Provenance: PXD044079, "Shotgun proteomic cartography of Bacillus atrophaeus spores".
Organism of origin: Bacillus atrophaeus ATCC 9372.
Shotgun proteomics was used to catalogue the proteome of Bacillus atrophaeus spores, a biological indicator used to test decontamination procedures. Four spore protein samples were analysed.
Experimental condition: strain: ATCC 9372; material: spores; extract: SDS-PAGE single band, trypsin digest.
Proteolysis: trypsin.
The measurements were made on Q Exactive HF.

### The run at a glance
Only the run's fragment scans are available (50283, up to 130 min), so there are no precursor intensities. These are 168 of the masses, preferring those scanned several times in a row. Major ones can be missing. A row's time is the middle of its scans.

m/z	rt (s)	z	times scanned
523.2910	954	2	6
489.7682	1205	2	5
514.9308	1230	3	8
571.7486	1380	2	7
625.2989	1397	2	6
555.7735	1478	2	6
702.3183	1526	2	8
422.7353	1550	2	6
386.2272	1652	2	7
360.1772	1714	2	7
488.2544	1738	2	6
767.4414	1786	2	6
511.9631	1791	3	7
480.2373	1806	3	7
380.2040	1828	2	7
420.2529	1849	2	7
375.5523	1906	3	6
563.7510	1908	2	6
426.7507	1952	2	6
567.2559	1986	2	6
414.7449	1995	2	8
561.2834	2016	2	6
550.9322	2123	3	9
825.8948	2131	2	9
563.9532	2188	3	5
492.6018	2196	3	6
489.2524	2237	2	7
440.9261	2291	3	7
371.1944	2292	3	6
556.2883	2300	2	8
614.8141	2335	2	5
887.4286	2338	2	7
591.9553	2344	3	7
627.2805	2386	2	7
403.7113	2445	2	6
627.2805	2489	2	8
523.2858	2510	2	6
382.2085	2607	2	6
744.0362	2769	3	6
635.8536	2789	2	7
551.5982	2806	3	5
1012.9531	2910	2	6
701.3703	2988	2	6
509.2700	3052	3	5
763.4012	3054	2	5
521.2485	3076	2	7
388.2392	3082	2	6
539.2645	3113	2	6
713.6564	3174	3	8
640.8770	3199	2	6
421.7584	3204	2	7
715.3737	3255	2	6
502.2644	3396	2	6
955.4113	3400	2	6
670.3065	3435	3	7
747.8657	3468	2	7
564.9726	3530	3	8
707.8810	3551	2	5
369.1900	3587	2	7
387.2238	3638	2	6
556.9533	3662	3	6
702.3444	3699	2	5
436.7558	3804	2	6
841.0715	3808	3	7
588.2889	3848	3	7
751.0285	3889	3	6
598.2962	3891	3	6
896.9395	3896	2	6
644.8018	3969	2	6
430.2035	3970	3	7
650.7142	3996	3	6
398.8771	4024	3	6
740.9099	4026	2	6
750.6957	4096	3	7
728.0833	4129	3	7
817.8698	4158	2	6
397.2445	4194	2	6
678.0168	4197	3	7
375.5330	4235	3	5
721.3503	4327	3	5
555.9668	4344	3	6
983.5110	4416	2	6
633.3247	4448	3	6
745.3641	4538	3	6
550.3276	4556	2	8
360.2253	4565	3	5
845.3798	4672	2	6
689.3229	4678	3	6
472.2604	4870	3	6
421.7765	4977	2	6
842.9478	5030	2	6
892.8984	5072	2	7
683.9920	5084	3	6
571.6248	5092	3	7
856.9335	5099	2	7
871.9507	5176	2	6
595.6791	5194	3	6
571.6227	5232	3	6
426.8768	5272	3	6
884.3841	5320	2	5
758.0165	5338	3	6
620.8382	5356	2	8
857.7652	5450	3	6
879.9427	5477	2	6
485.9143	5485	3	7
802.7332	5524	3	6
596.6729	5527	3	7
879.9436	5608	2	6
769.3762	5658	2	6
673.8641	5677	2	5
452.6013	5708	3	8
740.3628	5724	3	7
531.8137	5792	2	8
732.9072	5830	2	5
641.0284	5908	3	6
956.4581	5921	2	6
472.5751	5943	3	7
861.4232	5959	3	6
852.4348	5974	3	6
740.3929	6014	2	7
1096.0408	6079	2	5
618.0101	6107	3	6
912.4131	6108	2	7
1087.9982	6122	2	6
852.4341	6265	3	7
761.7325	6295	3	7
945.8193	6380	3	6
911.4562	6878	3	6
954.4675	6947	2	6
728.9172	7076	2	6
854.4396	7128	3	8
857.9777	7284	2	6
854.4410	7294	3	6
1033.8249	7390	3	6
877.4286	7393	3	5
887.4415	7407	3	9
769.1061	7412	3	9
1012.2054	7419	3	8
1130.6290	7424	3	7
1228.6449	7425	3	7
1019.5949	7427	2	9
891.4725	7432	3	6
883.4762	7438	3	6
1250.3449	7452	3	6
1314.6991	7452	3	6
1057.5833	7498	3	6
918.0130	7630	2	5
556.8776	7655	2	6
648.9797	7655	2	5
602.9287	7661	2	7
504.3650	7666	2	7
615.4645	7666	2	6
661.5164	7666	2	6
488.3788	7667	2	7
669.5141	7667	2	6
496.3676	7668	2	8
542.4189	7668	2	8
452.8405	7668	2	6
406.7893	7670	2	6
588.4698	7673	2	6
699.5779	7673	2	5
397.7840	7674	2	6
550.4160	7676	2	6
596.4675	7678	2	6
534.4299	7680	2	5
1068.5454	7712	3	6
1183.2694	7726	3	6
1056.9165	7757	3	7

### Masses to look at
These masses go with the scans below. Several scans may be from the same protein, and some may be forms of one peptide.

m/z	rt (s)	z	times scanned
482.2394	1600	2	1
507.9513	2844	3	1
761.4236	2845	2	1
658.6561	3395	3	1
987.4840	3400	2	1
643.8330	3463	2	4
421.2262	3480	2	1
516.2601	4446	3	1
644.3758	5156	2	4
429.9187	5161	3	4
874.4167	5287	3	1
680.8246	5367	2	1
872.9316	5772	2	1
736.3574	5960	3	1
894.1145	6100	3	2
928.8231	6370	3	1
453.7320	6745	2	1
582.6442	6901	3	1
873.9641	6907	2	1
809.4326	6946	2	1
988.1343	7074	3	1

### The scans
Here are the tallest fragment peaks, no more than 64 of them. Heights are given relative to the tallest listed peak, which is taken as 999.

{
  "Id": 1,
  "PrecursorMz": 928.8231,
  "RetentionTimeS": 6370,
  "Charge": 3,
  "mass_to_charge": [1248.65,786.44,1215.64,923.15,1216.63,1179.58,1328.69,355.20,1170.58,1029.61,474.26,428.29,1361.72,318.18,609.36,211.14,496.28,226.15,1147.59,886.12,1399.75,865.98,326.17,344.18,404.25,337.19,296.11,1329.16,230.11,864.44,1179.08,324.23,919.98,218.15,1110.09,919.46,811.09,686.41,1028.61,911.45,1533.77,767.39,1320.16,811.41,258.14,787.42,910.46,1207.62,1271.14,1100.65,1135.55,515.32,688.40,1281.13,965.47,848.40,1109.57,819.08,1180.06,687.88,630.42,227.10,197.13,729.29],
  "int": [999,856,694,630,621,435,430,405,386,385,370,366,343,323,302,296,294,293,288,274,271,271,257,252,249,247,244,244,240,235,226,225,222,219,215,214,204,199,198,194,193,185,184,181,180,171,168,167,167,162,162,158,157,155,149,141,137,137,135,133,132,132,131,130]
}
Top candidate: KPEPDMLQDLKDRYEAIGGISPLAK (prob. 0.90)
From: Coproporphyrin III ferrochelatase (cpfC, A0ABN3Z7V1)
Marked peaks: [(1215.64, "y22^2+"), (923.15, "precursor-NH3^3+"), (1179.58, "b21^2+ M+1"), (1328.69, "y24^2+"), (355.20, "b3"), (1170.58, "b21-NH3^2+"), (428.29, "y4"), (226.15, "b2"), (886.12, "y24^3+"), (865.98, "y16^2+"), (337.19, "b3-H2O"), (1179.08, "b21^2+"), (218.15, "y2"), (1320.16, "y24-NH3^2+"), (811.41, "b7"), (258.14, "internal-GIS"), (1271.14, "y23-H2O^2+"), (515.32, "y5"), (965.47, "b16^2+"), (687.88, "y13^2+")]
Probably co-isolated: IGDPLITC[Carbamidomethyl]DLELIKEK, 2+, precursor 929.00. Ions: y3 404.25, b5 496.28, b6 609.36, y5 630.42, y9 1147.59, y10 1248.65

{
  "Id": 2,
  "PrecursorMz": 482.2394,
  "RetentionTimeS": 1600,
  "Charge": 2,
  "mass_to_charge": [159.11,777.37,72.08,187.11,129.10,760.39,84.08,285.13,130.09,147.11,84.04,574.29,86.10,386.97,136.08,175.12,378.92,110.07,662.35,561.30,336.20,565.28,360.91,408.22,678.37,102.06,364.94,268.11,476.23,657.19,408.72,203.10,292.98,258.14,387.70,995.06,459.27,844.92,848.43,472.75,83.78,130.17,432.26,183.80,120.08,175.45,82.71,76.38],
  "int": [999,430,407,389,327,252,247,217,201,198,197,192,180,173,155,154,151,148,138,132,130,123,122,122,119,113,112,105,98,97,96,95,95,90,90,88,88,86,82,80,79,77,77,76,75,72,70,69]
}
Top candidate: SVDTESVAR (prob. 0.99)
From: Response regulator aspartate phosphatase (BATR1942_03855, A0ABM5LVQ4)
Marked peaks: [(159.11, "a2"), (777.37, "y7"), (72.08, "imm V"), (187.11, "b2"), (84.04, "imm E-H2O"), (175.12, "y1"), (662.35, "y6"), (561.30, "y5"), (102.06, "imm E"), (258.14, "internal-SVA"), (432.26, "y4")]

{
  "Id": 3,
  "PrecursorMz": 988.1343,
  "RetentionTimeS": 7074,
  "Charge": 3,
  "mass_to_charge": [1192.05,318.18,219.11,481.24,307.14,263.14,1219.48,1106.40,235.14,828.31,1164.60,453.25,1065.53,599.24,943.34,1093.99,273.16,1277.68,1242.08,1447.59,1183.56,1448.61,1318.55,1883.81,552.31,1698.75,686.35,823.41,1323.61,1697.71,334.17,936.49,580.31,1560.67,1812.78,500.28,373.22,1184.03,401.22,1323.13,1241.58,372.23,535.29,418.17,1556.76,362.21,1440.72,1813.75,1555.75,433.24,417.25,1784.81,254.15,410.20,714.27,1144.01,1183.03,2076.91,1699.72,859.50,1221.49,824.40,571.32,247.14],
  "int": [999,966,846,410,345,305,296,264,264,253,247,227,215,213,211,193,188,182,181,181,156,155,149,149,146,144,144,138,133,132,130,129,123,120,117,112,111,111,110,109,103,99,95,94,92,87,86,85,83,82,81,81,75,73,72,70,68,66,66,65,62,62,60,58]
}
Top candidate: AFVYVPVGFVADHLEVLYDNDYEC[Carbamidomethyl]K (prob. 0.99)
From: Coproporphyrin III ferrochelatase (cpfC, A0ABN3Z7V1)
Marked peaks: [(1192.05, "y20^2+"), (318.18, "b3"), (219.11, "b2"), (481.24, "b4"), (307.14, "y2"), (263.14, "internal-VY"), (1219.48, "y9"), (1106.40, "y8"), (235.14, "internal-VY-CO"), (828.31, "y6"), (453.25, "a4"), (599.24, "y4"), (943.34, "y7"), (1093.99, "y18^2+"), (1242.08, "y21^2+ M+1"), (1447.59, "y11"), (1318.55, "y10"), (1883.81, "y15"), (552.31, "a5"), (580.31, "b5"), (1560.67, "y12"), (1812.78, "y14"), (500.28, "internal-PVGFV"), (401.22, "internal-PVGF"), (1323.13, "y22^2+"), (1241.58, "y21^2+"), (418.17, "y3-H2O"), (362.21, "internal-VYV"), (254.15, "internal-PVG"), (410.20, "internal-FVY"), (714.27, "y5"), (1183.03, "y20-H2O^2+"), (571.32, "internal-PVGFVA"), (247.14, "internal-FV")]

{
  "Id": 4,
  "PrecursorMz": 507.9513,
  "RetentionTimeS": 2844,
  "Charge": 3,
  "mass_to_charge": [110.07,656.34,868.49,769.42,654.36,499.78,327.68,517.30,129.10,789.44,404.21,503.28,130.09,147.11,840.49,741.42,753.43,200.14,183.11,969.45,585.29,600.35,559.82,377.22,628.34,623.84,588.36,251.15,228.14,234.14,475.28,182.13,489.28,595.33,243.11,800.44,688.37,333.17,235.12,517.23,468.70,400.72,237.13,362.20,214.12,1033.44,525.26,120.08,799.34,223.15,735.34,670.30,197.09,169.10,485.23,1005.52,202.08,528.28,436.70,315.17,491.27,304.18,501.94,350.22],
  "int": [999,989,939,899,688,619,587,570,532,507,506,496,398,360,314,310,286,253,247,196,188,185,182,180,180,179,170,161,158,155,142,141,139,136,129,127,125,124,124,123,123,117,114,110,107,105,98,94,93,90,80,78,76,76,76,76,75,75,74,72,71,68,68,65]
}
Top candidate: LREEGAIVHLAGEK (prob. 0.99)
From: DJ-1/PfpI domain-containing protein (BATR1942_13410, A0ABM5M0R4)
Marked peaks: [(110.07, "imm H"), (656.34, "b6"), (868.49, "b8"), (769.42, "b7"), (654.36, "y6"), (327.68, "y6^2+"), (517.30, "y5"), (129.10, "y1-H2O"), (404.21, "y4"), (503.28, "b9^2+"), (130.09, "y1-NH3"), (147.11, "y1"), (840.49, "a8"), (741.42, "a7"), (753.43, "y7"), (585.29, "b5"), (559.82, "b10^2+"), (377.22, "y7^2+"), (628.34, "a6"), (623.84, "b12^2+"), (251.15, "internal-HL"), (489.28, "y10-NH3^2+"), (595.33, "b11^2+"), (688.37, "b13^2+"), (333.17, "y3"), (237.13, "internal-VH"), (223.15, "internal-HL-CO"), (528.28, "b4"), (315.17, "y3-H2O"), (501.94, "precursor-H2O^3+"), (350.22, "internal-IVH")]

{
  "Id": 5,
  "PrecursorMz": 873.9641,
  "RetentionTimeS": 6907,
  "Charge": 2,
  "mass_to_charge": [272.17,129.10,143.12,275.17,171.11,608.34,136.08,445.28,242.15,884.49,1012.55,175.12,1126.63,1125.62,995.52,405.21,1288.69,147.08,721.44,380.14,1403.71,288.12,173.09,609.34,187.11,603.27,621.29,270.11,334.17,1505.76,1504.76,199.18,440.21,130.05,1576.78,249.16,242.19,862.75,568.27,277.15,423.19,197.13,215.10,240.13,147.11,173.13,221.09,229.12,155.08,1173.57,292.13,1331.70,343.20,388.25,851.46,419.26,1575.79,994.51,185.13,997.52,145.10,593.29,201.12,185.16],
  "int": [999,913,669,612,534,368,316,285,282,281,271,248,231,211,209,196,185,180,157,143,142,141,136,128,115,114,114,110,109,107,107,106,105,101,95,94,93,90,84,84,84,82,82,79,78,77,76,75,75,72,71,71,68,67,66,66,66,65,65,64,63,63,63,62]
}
Top candidate: GIATDYIQYLYGLKQ via the M+1 peak (prob. 0.99)
From: Damage-inducible protein DinB (BATR1942_03055, A0ABM5LUS4)
Marked peaks: [(143.12, "a2"), (275.17, "y2"), (171.11, "b2"), (608.34, "y5"), (136.08, "imm Y"), (445.28, "y4"), (242.15, "b3"), (884.49, "y7"), (1012.55, "y8"), (1126.63, "y9 M+1"), (1125.62, "y9"), (995.52, "y8-NH3"), (405.21, "internal-YIQ"), (1288.69, "y10"), (147.08, "y1"), (380.14, "internal-TDY"), (1403.71, "y11"), (288.12, "internal-ATD"), (173.09, "internal-AT"), (603.27, "b6-H2O"), (621.29, "b6"), (270.11, "internal-ATD-H2O"), (334.17, "internal-LYG"), (1505.76, "y12 M+1"), (1504.76, "y12"), (440.21, "b5-H2O"), (130.05, "y1-NH3"), (1576.78, "y13 M+1"), (249.16, "internal-YI-CO"), (242.19, "internal-LK"), (568.27, "internal-YIQY"), (277.15, "internal-YI"), (221.09, "internal-YG"), (155.08, "internal-AT-H2O"), (292.13, "internal-QY"), (343.20, "b4"), (388.25, "y3"), (1575.79, "y13"), (185.13, "internal-IA"), (145.10, "internal-AT-CO"), (593.29, "a6")]

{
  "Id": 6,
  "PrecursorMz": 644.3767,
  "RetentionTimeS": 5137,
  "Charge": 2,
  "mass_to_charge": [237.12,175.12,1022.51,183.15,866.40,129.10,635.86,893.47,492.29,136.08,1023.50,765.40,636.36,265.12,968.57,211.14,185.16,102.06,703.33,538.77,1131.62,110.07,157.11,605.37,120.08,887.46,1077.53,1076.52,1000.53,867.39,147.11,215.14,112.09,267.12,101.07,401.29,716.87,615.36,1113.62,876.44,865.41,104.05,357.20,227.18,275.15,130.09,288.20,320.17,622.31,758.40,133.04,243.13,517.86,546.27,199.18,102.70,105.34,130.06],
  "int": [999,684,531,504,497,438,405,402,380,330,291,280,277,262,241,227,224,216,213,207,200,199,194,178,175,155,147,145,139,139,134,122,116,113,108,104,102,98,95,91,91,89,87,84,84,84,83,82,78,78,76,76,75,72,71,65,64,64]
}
Top candidate: RYPEVLEIIR (prob. 0.99)
From: DJ-1/PfpI domain-containing protein (BATR1942_13410, A0ABM5M0R4)
Marked peaks: [(175.12, "y1"), (635.86, "precursor-NH3^2+"), (136.08, "imm Y"), (968.57, "y8"), (102.06, "imm E"), (1131.62, "y9"), (157.11, "y1-H2O"), (887.46, "b7"), (1000.53, "b8"), (112.09, "imm R-NH3"), (401.29, "y3"), (1113.62, "b9"), (288.20, "y2"), (320.17, "b2"), (546.27, "b4")]

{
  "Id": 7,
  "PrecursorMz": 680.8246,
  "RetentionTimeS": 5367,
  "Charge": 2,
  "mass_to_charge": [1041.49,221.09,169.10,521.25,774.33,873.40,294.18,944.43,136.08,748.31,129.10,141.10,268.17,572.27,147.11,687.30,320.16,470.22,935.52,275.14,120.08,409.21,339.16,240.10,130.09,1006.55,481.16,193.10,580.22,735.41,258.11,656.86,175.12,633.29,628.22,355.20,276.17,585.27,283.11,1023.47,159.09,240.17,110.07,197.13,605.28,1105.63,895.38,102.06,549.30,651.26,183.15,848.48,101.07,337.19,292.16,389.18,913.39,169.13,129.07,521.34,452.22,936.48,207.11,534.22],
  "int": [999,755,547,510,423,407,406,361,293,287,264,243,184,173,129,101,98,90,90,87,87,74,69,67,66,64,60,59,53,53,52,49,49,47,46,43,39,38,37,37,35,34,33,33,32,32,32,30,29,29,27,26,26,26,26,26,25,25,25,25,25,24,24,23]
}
Top candidate: YGVPAVSDYDFK (prob. 0.99)
From: DJ-1/PfpI domain-containing protein (BATR1942_13410, A0ABM5M0R4)
Marked peaks: [(1041.49, "y9"), (221.09, "b2"), (169.10, "internal-PA"), (521.25, "y9^2+"), (774.33, "y6"), (873.40, "y7"), (294.18, "y2"), (944.43, "y8"), (136.08, "imm Y"), (129.10, "y1-H2O"), (141.10, "internal-PA-CO"), (268.17, "internal-VPA"), (572.27, "y4"), (147.11, "y1"), (687.30, "y5"), (320.16, "b3"), (470.22, "internal-PAVSD"), (120.08, "imm F"), (409.21, "y3"), (130.09, "y1-NH3"), (481.16, "internal-SDYD"), (193.10, "a2"), (633.29, "internal-PAVSDY"), (355.20, "internal-PAVS"), (276.17, "y2-H2O"), (1023.47, "y9-H2O"), (197.13, "internal-VP"), (292.16, "a3"), (169.13, "internal-VP-CO")]

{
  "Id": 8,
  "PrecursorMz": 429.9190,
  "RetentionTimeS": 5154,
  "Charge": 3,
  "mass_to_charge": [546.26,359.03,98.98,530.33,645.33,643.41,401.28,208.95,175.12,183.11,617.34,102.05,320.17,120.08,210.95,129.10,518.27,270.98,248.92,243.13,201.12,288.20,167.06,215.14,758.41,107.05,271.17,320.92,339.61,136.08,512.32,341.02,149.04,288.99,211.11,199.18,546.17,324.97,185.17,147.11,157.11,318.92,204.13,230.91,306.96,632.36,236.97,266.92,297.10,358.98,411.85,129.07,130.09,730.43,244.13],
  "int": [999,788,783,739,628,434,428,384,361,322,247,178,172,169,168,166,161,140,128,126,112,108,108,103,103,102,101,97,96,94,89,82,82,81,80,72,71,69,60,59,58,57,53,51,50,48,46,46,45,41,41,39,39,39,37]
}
Same neutral mass as scan 6, at another charge and at about the same time. Shared peaks include that scan's b2, b4, y1, y2 and y3.
Top candidate: RYPEVLEIIR (prob. 0.99)
From: DJ-1/PfpI domain-containing protein (BATR1942_13410, A0ABM5M0R4)
Marked peaks: [(546.26, "b4"), (530.33, "y4"), (645.33, "b5"), (643.41, "y5"), (401.28, "y3"), (175.12, "y1"), (617.34, "a5"), (102.05, "imm E"), (320.17, "b2"), (518.27, "a4"), (243.13, "internal-LE"), (288.20, "y2"), (215.14, "internal-LE-CO"), (758.41, "b6"), (271.17, "y2-NH3"), (136.08, "imm Y"), (512.32, "y4-H2O"), (157.11, "y1-H2O")]

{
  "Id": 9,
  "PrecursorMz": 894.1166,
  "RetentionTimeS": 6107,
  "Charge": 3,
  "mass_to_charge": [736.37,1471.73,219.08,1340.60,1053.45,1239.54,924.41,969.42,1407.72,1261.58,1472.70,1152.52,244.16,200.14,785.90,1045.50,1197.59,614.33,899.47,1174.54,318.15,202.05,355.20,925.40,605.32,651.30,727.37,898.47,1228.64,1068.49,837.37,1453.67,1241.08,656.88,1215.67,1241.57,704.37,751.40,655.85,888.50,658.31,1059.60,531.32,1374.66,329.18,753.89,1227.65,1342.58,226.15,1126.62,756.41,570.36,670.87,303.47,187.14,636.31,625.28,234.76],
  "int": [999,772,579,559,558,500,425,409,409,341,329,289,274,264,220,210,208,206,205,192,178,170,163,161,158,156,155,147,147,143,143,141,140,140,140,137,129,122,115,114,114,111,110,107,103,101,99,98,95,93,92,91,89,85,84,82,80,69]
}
Top candidate: AKEEAEKLGGLTITSVESWYDEPK (prob. 0.99)
From: Coproporphyrin III ferrochelatase (cpfC, A0ABN3Z7V1)
Marked peaks: [(1340.60, "y11"), (1053.45, "y8"), (1239.54, "y10"), (924.41, "y7"), (1152.52, "y9"), (244.16, "y2"), (200.14, "b2"), (614.33, "b12^2+"), (899.47, "b8"), (355.20, "y3-H2O"), (605.32, "b12-H2O^2+"), (651.30, "y5"), (837.37, "y6"), (1453.67, "y12"), (1241.08, "y22^2+"), (658.31, "b6"), (329.18, "b3"), (1227.65, "b12"), (226.15, "y2-H2O"), (1126.62, "b11"), (756.41, "b15-NH3^2+"), (670.87, "b13^2+")]
Probably co-isolated: AM[Oxidation]VPLSEM[Oxidation]FGYATALR, 2+, precursor 894.94. Ions: b2 219.08, b3 318.15, y5 531.32, y8 898.47, y11 1261.58

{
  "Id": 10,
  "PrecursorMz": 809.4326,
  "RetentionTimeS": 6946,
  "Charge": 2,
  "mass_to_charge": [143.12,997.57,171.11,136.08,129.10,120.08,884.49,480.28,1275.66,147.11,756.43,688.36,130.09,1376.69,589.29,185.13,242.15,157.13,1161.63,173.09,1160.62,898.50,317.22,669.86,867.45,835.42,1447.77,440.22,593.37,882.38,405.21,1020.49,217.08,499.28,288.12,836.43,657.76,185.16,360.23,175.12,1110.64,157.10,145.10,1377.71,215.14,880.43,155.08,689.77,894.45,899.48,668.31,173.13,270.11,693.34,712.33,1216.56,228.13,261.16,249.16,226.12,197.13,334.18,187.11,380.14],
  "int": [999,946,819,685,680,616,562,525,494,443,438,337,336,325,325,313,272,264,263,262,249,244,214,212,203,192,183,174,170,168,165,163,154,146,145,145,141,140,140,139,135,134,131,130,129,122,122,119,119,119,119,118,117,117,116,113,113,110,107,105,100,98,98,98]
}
Top candidate: GIATDYIQYLYGLK (prob. 0.99)
From: Damage-inducible protein DinB (BATR1942_03055, A0ABM5LUS4)
Marked peaks: [(143.12, "a2"), (997.57, "y8"), (171.11, "b2"), (136.08, "imm Y"), (129.10, "y1-H2O"), (884.49, "y7"), (480.28, "y4"), (1275.66, "y10"), (147.11, "y1"), (756.43, "y6"), (130.09, "y1-NH3"), (1376.69, "y11"), (185.13, "internal-IA"), (242.15, "b3"), (157.13, "internal-IA-CO"), (1161.63, "y9 M+1"), (173.09, "internal-AT"), (1160.62, "y9"), (317.22, "y3"), (867.45, "y7-NH3"), (1447.77, "y12"), (440.22, "b5-H2O"), (593.37, "y5"), (405.21, "internal-YIQ"), (217.08, "internal-TD"), (499.28, "y8^2+"), (288.12, "internal-ATD"), (145.10, "internal-AT-CO"), (155.08, "internal-AT-H2O"), (270.11, "internal-ATD-H2O"), (334.18, "internal-LYG"), (380.14, "internal-TDY")]

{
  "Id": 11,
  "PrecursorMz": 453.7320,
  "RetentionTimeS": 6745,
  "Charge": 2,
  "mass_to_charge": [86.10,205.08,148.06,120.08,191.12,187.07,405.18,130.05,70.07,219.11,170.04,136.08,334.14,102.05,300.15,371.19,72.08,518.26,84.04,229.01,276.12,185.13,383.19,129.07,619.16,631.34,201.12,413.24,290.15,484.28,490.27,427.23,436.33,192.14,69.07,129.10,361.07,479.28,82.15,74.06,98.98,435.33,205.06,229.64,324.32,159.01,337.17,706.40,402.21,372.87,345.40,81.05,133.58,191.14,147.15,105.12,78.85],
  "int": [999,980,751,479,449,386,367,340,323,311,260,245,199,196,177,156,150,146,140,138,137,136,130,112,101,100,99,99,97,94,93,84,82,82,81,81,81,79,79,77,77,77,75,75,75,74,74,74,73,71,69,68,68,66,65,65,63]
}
Top candidate: AFADILAGE (prob. 0.99)
From: DJ-1/PfpI domain-containing protein (BATR1942_13410, A0ABM5M0R4)
Marked peaks: [(86.10, "imm L/I"), (205.08, "y2"), (148.06, "y1"), (120.08, "imm F"), (191.12, "a2"), (187.07, "y2-H2O"), (405.18, "b4"), (130.05, "y1-H2O"), (219.11, "b2"), (334.14, "internal-FAD"), (102.05, "imm E"), (300.15, "internal-ADI"), (371.19, "y4-H2O"), (518.26, "b5"), (84.04, "imm E-H2O"), (276.12, "y3"), (185.13, "internal-LA"), (129.07, "internal-AG"), (631.34, "b6"), (413.24, "internal-ADIL"), (290.15, "b3"), (484.28, "y5-H2O"), (490.27, "a5")]

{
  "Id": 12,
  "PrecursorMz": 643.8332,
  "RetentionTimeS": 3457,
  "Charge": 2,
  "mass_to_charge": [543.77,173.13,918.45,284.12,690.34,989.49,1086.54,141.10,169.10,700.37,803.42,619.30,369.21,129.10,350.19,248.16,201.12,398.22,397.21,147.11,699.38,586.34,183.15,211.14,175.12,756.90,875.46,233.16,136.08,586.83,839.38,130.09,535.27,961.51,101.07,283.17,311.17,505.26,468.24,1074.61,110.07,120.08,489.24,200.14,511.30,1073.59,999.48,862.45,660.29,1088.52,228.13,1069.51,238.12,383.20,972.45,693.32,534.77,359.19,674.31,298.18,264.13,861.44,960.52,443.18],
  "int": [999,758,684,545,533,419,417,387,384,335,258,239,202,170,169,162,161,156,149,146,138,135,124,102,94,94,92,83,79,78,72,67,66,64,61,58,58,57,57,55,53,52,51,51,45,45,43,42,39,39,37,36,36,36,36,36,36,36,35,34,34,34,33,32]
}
Top candidate: SLPADIANQETK (prob. 0.99)
From: Damage-inducible protein DinB (BATR1942_03055, A0ABM5LUS4)
Marked peaks: [(543.77, "y10^2+"), (173.13, "a2"), (918.45, "y8"), (284.12, "internal-PAD"), (690.34, "y6"), (989.49, "y9"), (1086.54, "y10"), (141.10, "internal-PA-CO"), (169.10, "internal-PA"), (803.42, "y7"), (619.30, "y5"), (369.21, "b4"), (129.10, "y1-H2O"), (248.16, "y2"), (201.12, "b2"), (397.21, "internal-LPAD"), (147.11, "y1"), (183.15, "internal-LP-CO"), (211.14, "internal-LP"), (130.09, "y1-NH3"), (101.07, "imm Q"), (505.26, "y4"), (468.24, "internal-PADIA"), (1069.51, "y10-NH3"), (534.77, "y10-H2O^2+"), (359.19, "y3-H2O"), (298.18, "b3"), (443.18, "internal-ANQE")]

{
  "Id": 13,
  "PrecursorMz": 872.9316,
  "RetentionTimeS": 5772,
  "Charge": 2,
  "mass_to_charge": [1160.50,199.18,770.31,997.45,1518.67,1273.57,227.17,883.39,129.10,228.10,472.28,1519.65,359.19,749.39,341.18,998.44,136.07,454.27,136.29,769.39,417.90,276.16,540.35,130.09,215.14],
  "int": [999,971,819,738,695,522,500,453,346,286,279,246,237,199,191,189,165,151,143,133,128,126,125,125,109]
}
Top candidate: LISSALYNLGNC[Carbamidomethyl]YEK (prob. 0.99)
From: Response regulator aspartate phosphatase (BATR1942_03855, A0ABM5LVQ4)
Marked peaks: [(1160.50, "y9"), (199.18, "a2"), (770.31, "y6"), (997.45, "y8"), (1518.67, "y13"), (1273.57, "y10"), (227.17, "b2"), (883.39, "y7"), (129.10, "y1-H2O"), (472.28, "b5"), (359.19, "internal-ISSA"), (136.07, "imm Y"), (454.27, "b5-H2O"), (276.16, "y2"), (130.09, "y1-NH3")]

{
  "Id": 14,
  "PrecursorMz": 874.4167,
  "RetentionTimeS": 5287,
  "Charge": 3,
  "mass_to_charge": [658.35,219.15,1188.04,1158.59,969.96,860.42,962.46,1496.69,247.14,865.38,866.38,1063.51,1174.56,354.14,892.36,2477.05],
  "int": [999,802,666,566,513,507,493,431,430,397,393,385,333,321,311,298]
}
Top candidate: FVSYWTNQVKDTYEAMPKEER (prob. 0.90)
From: Coproporphyrin III ferrochelatase (cpfC, A0ABN3Z7V1)
Marked peaks: [(658.35, "y5"), (219.15, "a2"), (1188.04, "y19^2+"), (969.96, "y16^2+"), (860.42, "y7"), (1496.69, "y12"), (247.14, "b2")]

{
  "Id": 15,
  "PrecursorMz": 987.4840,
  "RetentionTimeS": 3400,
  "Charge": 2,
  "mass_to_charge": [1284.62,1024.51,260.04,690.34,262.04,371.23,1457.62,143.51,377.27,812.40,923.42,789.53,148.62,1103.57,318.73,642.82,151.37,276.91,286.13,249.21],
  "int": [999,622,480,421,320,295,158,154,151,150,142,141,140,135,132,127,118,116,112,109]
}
Top candidate: IKEFGDPYPDQLHESAK (prob. 0.60)
From: Coproporphyrin III ferrochelatase (cpfC, A0ABN3Z7V1), if the peptide is right
Marked peaks: [(1284.62, "y11"), (1024.51, "y9"), (690.34, "b6"), (371.23, "b3"), (642.82, "y11^2+")]

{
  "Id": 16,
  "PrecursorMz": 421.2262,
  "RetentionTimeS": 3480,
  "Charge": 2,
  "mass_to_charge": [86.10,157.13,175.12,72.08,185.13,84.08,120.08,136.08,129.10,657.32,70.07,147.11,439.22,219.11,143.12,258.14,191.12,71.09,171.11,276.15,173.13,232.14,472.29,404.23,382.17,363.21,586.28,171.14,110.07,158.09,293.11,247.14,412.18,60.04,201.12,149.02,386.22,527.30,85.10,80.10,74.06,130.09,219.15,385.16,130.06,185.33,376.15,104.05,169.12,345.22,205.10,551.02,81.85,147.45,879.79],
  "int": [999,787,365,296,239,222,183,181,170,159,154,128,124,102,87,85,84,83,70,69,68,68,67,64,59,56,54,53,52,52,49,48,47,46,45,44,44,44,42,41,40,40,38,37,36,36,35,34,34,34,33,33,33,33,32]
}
Top candidate: ALAFYEK (prob. 0.95)
From: Response regulator aspartate phosphatase (BATR1942_03855, A0ABM5LVQ4)
Marked peaks: [(86.10, "imm L/I"), (157.13, "a2"), (185.13, "b2"), (84.08, "imm K-NH3"), (120.08, "imm F"), (136.08, "imm Y"), (129.10, "y1-H2O"), (657.32, "y5"), (147.11, "y1"), (439.22, "y3"), (219.11, "internal-AF"), (258.14, "y2-H2O"), (191.12, "internal-AF-CO"), (276.15, "y2"), (382.17, "internal-AFY"), (586.28, "y4"), (293.11, "internal-YE"), (130.09, "y1-NH3")]

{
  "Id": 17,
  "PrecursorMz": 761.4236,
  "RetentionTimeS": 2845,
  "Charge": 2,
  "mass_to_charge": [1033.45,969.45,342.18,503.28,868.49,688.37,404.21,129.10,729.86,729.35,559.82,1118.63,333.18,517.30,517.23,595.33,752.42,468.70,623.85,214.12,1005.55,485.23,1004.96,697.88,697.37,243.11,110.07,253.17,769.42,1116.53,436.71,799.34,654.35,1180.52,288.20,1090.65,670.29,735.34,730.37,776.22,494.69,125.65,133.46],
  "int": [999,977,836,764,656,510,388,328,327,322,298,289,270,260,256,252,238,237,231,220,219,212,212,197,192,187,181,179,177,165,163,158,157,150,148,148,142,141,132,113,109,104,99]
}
The same neutral mass as scan 4, at another charge and at about the same time. Shared peaks include scan 4's b10^2+, b11^2+, b12^2+, b13^2+, y3, y4, y5 and y6.
Top candidate: LREEGAIVHLAGEK (prob. 0.99)
From: DJ-1/PfpI domain-containing protein (BATR1942_13410, A0ABM5M0R4)
Marked peaks: [(503.28, "b9^2+"), (868.49, "b8"), (688.37, "b13^2+"), (404.21, "y4"), (129.10, "y1-H2O"), (559.82, "b10^2+"), (1118.63, "b10"), (333.18, "y3"), (517.30, "y5"), (595.33, "b11^2+"), (752.42, "precursor-H2O^2+"), (623.85, "b12^2+"), (1005.55, "b9"), (110.07, "imm H"), (253.17, "b2-NH3"), (769.42, "b7"), (654.35, "y6")]
Probably co-isolated: VNQFPHEFSGGM[Oxidation]R, 2+, precursor 761.35. Ions: b2 214.12, b3 342.18, y6 670.29, y7 799.34, y9 1033.45, y10 1180.52

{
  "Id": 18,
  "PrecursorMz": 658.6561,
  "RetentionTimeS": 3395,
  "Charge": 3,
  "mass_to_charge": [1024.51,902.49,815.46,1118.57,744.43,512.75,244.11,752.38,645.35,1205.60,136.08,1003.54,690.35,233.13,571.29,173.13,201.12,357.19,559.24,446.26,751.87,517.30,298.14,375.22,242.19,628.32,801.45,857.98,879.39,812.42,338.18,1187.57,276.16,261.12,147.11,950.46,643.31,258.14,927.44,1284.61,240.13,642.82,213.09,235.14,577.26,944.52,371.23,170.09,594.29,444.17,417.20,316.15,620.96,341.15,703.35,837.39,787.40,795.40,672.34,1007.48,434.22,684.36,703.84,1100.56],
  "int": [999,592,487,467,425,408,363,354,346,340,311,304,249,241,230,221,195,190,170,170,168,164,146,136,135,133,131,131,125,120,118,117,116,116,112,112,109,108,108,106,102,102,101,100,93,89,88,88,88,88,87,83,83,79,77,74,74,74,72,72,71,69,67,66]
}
Top candidate: IKEFGDPYPDQLHESAK (prob. 0.99)
From: Coproporphyrin III ferrochelatase (cpfC, A0ABN3Z7V1)
Marked peaks: [(1024.51, "y9"), (512.75, "y9^2+"), (136.08, "imm Y"), (690.35, "b6"), (571.29, "y5"), (201.12, "y2-NH3"), (242.19, "b2"), (812.42, "y7"), (1187.57, "y10"), (147.11, "y1"), (950.46, "b8"), (927.44, "y8"), (1284.61, "y11"), (642.82, "y11^2+"), (371.23, "b3"), (594.29, "y10^2+"), (417.20, "y4-NH3"), (620.96, "y16^3+"), (341.15, "internal-PDQ"), (787.40, "b7"), (795.40, "y7-NH3"), (672.34, "b6-H2O"), (1007.48, "y9-NH3"), (434.22, "y4"), (684.36, "y6")]

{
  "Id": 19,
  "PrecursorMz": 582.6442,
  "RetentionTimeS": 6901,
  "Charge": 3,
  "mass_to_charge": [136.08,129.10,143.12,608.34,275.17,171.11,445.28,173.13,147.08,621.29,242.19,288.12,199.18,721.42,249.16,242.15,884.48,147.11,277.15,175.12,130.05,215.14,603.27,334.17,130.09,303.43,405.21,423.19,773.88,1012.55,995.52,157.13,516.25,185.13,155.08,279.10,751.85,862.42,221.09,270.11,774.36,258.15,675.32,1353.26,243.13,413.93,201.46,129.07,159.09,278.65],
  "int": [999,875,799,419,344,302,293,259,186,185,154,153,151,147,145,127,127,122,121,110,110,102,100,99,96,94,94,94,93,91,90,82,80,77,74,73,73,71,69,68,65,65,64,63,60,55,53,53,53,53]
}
Against scan 10, this peptide measures about 128.06 Da heavier. Recurring here: that scan's b2 and b3. Moved by the same mass: that scan's y1 to 275.17 (y2 here), y3 to 445.28 (y4 here), y4 to 608.34 (y5 here), y5 to 721.42 (y6 here), y7 to 1012.55 (y8 here).
Top candidate: GIATDYIQYLYGLKQ (prob. 0.99)
From: Damage-inducible protein DinB (BATR1942_03055, A0ABM5LUS4)
Marked peaks: [(136.08, "imm Y"), (143.12, "a2"), (608.34, "y5"), (275.17, "y2"), (171.11, "b2"), (445.28, "y4"), (147.08, "y1"), (621.29, "b6"), (242.19, "internal-LK"), (288.12, "internal-ATD"), (721.42, "y6"), (249.16, "internal-YI-CO"), (242.15, "b3"), (277.15, "internal-YI"), (130.05, "y1-NH3"), (603.27, "b6-H2O"), (334.17, "internal-LYG"), (405.21, "internal-YIQ"), (1012.55, "y8"), (995.52, "y8-NH3"), (157.13, "internal-IA-CO"), (185.13, "internal-IA"), (279.10, "internal-DY"), (862.42, "b8"), (221.09, "internal-YG"), (270.11, "internal-ATD-H2O"), (258.15, "y2-NH3"), (129.07, "y1-H2O")]

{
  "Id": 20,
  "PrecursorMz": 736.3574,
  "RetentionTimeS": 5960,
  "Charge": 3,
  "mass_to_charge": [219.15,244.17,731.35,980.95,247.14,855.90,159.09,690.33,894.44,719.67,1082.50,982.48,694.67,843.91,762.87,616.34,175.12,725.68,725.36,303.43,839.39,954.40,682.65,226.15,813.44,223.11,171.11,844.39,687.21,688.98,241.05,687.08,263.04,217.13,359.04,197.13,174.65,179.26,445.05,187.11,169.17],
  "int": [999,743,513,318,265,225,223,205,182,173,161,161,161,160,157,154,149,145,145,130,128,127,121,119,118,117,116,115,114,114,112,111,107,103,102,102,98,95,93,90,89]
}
Relative to scan 14, the neutral mass is about 414.18 Da lighter. Recurring here: scan 14's b2. Moved by the same mass, divided by the ion's charge: scan 14's y5 to 244.17 (y2 here), y12 to 1082.50 (y9 here), y16^2+ to 762.87 (y13^2+ here), y19^2+ to 980.95 (y16^2+ here).
Top candidate: FVSYWTNQVKDTYEAMPK (prob. 0.90)
From: Coproporphyrin III ferrochelatase (cpfC, A0ABN3Z7V1)
Marked peaks: [(219.15, "a2"), (244.17, "y2"), (980.95, "y16^2+"), (247.14, "b2"), (855.90, "y14^2+"), (159.09, "imm W"), (1082.50, "y9"), (762.87, "y13^2+"), (839.39, "y7"), (226.15, "y2-H2O"), (187.11, "internal-VS")]

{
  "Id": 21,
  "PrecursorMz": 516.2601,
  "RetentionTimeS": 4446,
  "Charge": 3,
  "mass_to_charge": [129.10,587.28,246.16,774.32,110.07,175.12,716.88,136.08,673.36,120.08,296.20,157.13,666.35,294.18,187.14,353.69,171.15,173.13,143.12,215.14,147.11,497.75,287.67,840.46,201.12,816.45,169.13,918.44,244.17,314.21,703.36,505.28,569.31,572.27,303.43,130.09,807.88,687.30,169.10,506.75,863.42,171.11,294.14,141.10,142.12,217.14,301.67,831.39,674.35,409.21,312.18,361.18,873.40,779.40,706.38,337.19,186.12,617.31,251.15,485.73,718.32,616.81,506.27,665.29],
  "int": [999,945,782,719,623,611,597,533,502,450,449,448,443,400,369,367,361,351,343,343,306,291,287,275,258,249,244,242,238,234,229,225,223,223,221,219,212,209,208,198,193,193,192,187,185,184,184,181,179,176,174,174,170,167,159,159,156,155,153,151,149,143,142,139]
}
Top candidate: GKYGVPAVSDYDFK via the M+1 peak (prob. 0.99)
From: DJ-1/PfpI domain-containing protein (BATR1942_13410, A0ABM5M0R4)
Marked peaks: [(129.10, "y1-H2O"), (774.32, "y6"), (136.08, "imm Y"), (673.36, "b7"), (120.08, "imm F"), (294.18, "y2"), (147.11, "y1"), (505.28, "b5"), (572.27, "y4"), (130.09, "y1-NH3"), (687.30, "y5"), (169.10, "b2-NH3"), (301.67, "b6^2+"), (409.21, "y3"), (873.40, "y7"), (337.19, "b7^2+"), (186.12, "b2")]

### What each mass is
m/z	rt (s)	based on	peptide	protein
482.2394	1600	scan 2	SVDTESVAR	Response regulator aspartate phosphatase (A0ABM5LVQ4)
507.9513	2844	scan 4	LREEGAIVHLAGEK	DJ-1/PfpI domain-containing protein (A0ABM5M0R4)
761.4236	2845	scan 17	LREEGAIVHLAGEK	DJ-1/PfpI domain-containing protein (A0ABM5M0R4)
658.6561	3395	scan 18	IKEFGDPYPDQLHESAK	cpfC
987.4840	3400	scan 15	IKEFGDPYPDQLHESAK (uncertain)	cpfC, if the peptide is right
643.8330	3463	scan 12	SLPADIANQETK	Damage-inducible protein DinB (A0ABM5LUS4)
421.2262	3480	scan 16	ALAFYEK	Response regulator aspartate phosphatase (A0ABM5LVQ4)
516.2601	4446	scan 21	GKYGVPAVSDYDFK via the M+1 peak	DJ-1/PfpI domain-containing protein (A0ABM5M0R4)
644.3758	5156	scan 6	RYPEVLEIIR	DJ-1/PfpI domain-containing protein (A0ABM5M0R4)
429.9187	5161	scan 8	RYPEVLEIIR	DJ-1/PfpI domain-containing protein (A0ABM5M0R4)
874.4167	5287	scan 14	FVSYWTNQVKDTYEAMPKEER	cpfC
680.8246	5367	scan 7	YGVPAVSDYDFK	DJ-1/PfpI domain-containing protein (A0ABM5M0R4)
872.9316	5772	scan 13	LISSALYNLGNC[Carbamidomethyl]YEK	Response regulator aspartate phosphatase (A0ABM5LVQ4)
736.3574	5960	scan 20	FVSYWTNQVKDTYEAMPK	cpfC
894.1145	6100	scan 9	AKEEAEKLGGLTITSVESWYDEPK	cpfC
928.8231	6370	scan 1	KPEPDMLQDLKDRYEAIGGISPLAK	cpfC
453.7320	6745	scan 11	AFADILAGE	DJ-1/PfpI domain-containing protein (A0ABM5M0R4)
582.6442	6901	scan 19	GIATDYIQYLYGLKQ	Damage-inducible protein DinB (A0ABM5LUS4)
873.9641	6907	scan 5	GIATDYIQYLYGLKQ via the M+1 peak	Damage-inducible protein DinB (A0ABM5LUS4)
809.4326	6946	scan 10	GIATDYIQYLYGLK	Damage-inducible protein DinB (A0ABM5LUS4)
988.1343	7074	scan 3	AFVYVPVGFVADHLEVLYDNDYEC[Carbamidomethyl]K	cpfC

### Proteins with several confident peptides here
- Scans 1, 3, 9, 14, 18 and 20: 6 peptides of Coproporphyrin III ferrochelatase (cpfC, A0ABN3Z7V1). These scans cover residues 34-58, 129-173, 189-205 and 250-274 of its 310 residues. Scan 15 may belong here too.
- Scans 2, 13 and 16: 3 peptides of Response regulator aspartate phosphatase (BATR1942_03855, A0ABM5LVQ4). These scans cover residues 218-232, 311-319 and 353-359 of its 376 residues.
- Scans 4, 6, 7, 8, 11, 17 and 21: 5 peptides of DJ-1/PfpI domain-containing protein (BATR1942_13410, A0ABM5M0R4). These scans cover residues 28-41, 48-61, 84-93 and 166-174 of its 174 residues.
- Scans 5, 10, 12 and 19: 3 peptides of Damage-inducible protein DinB (BATR1942_03055, A0ABM5LUS4). These scans cover residues 24-35 and 152-166 of its 166 residues.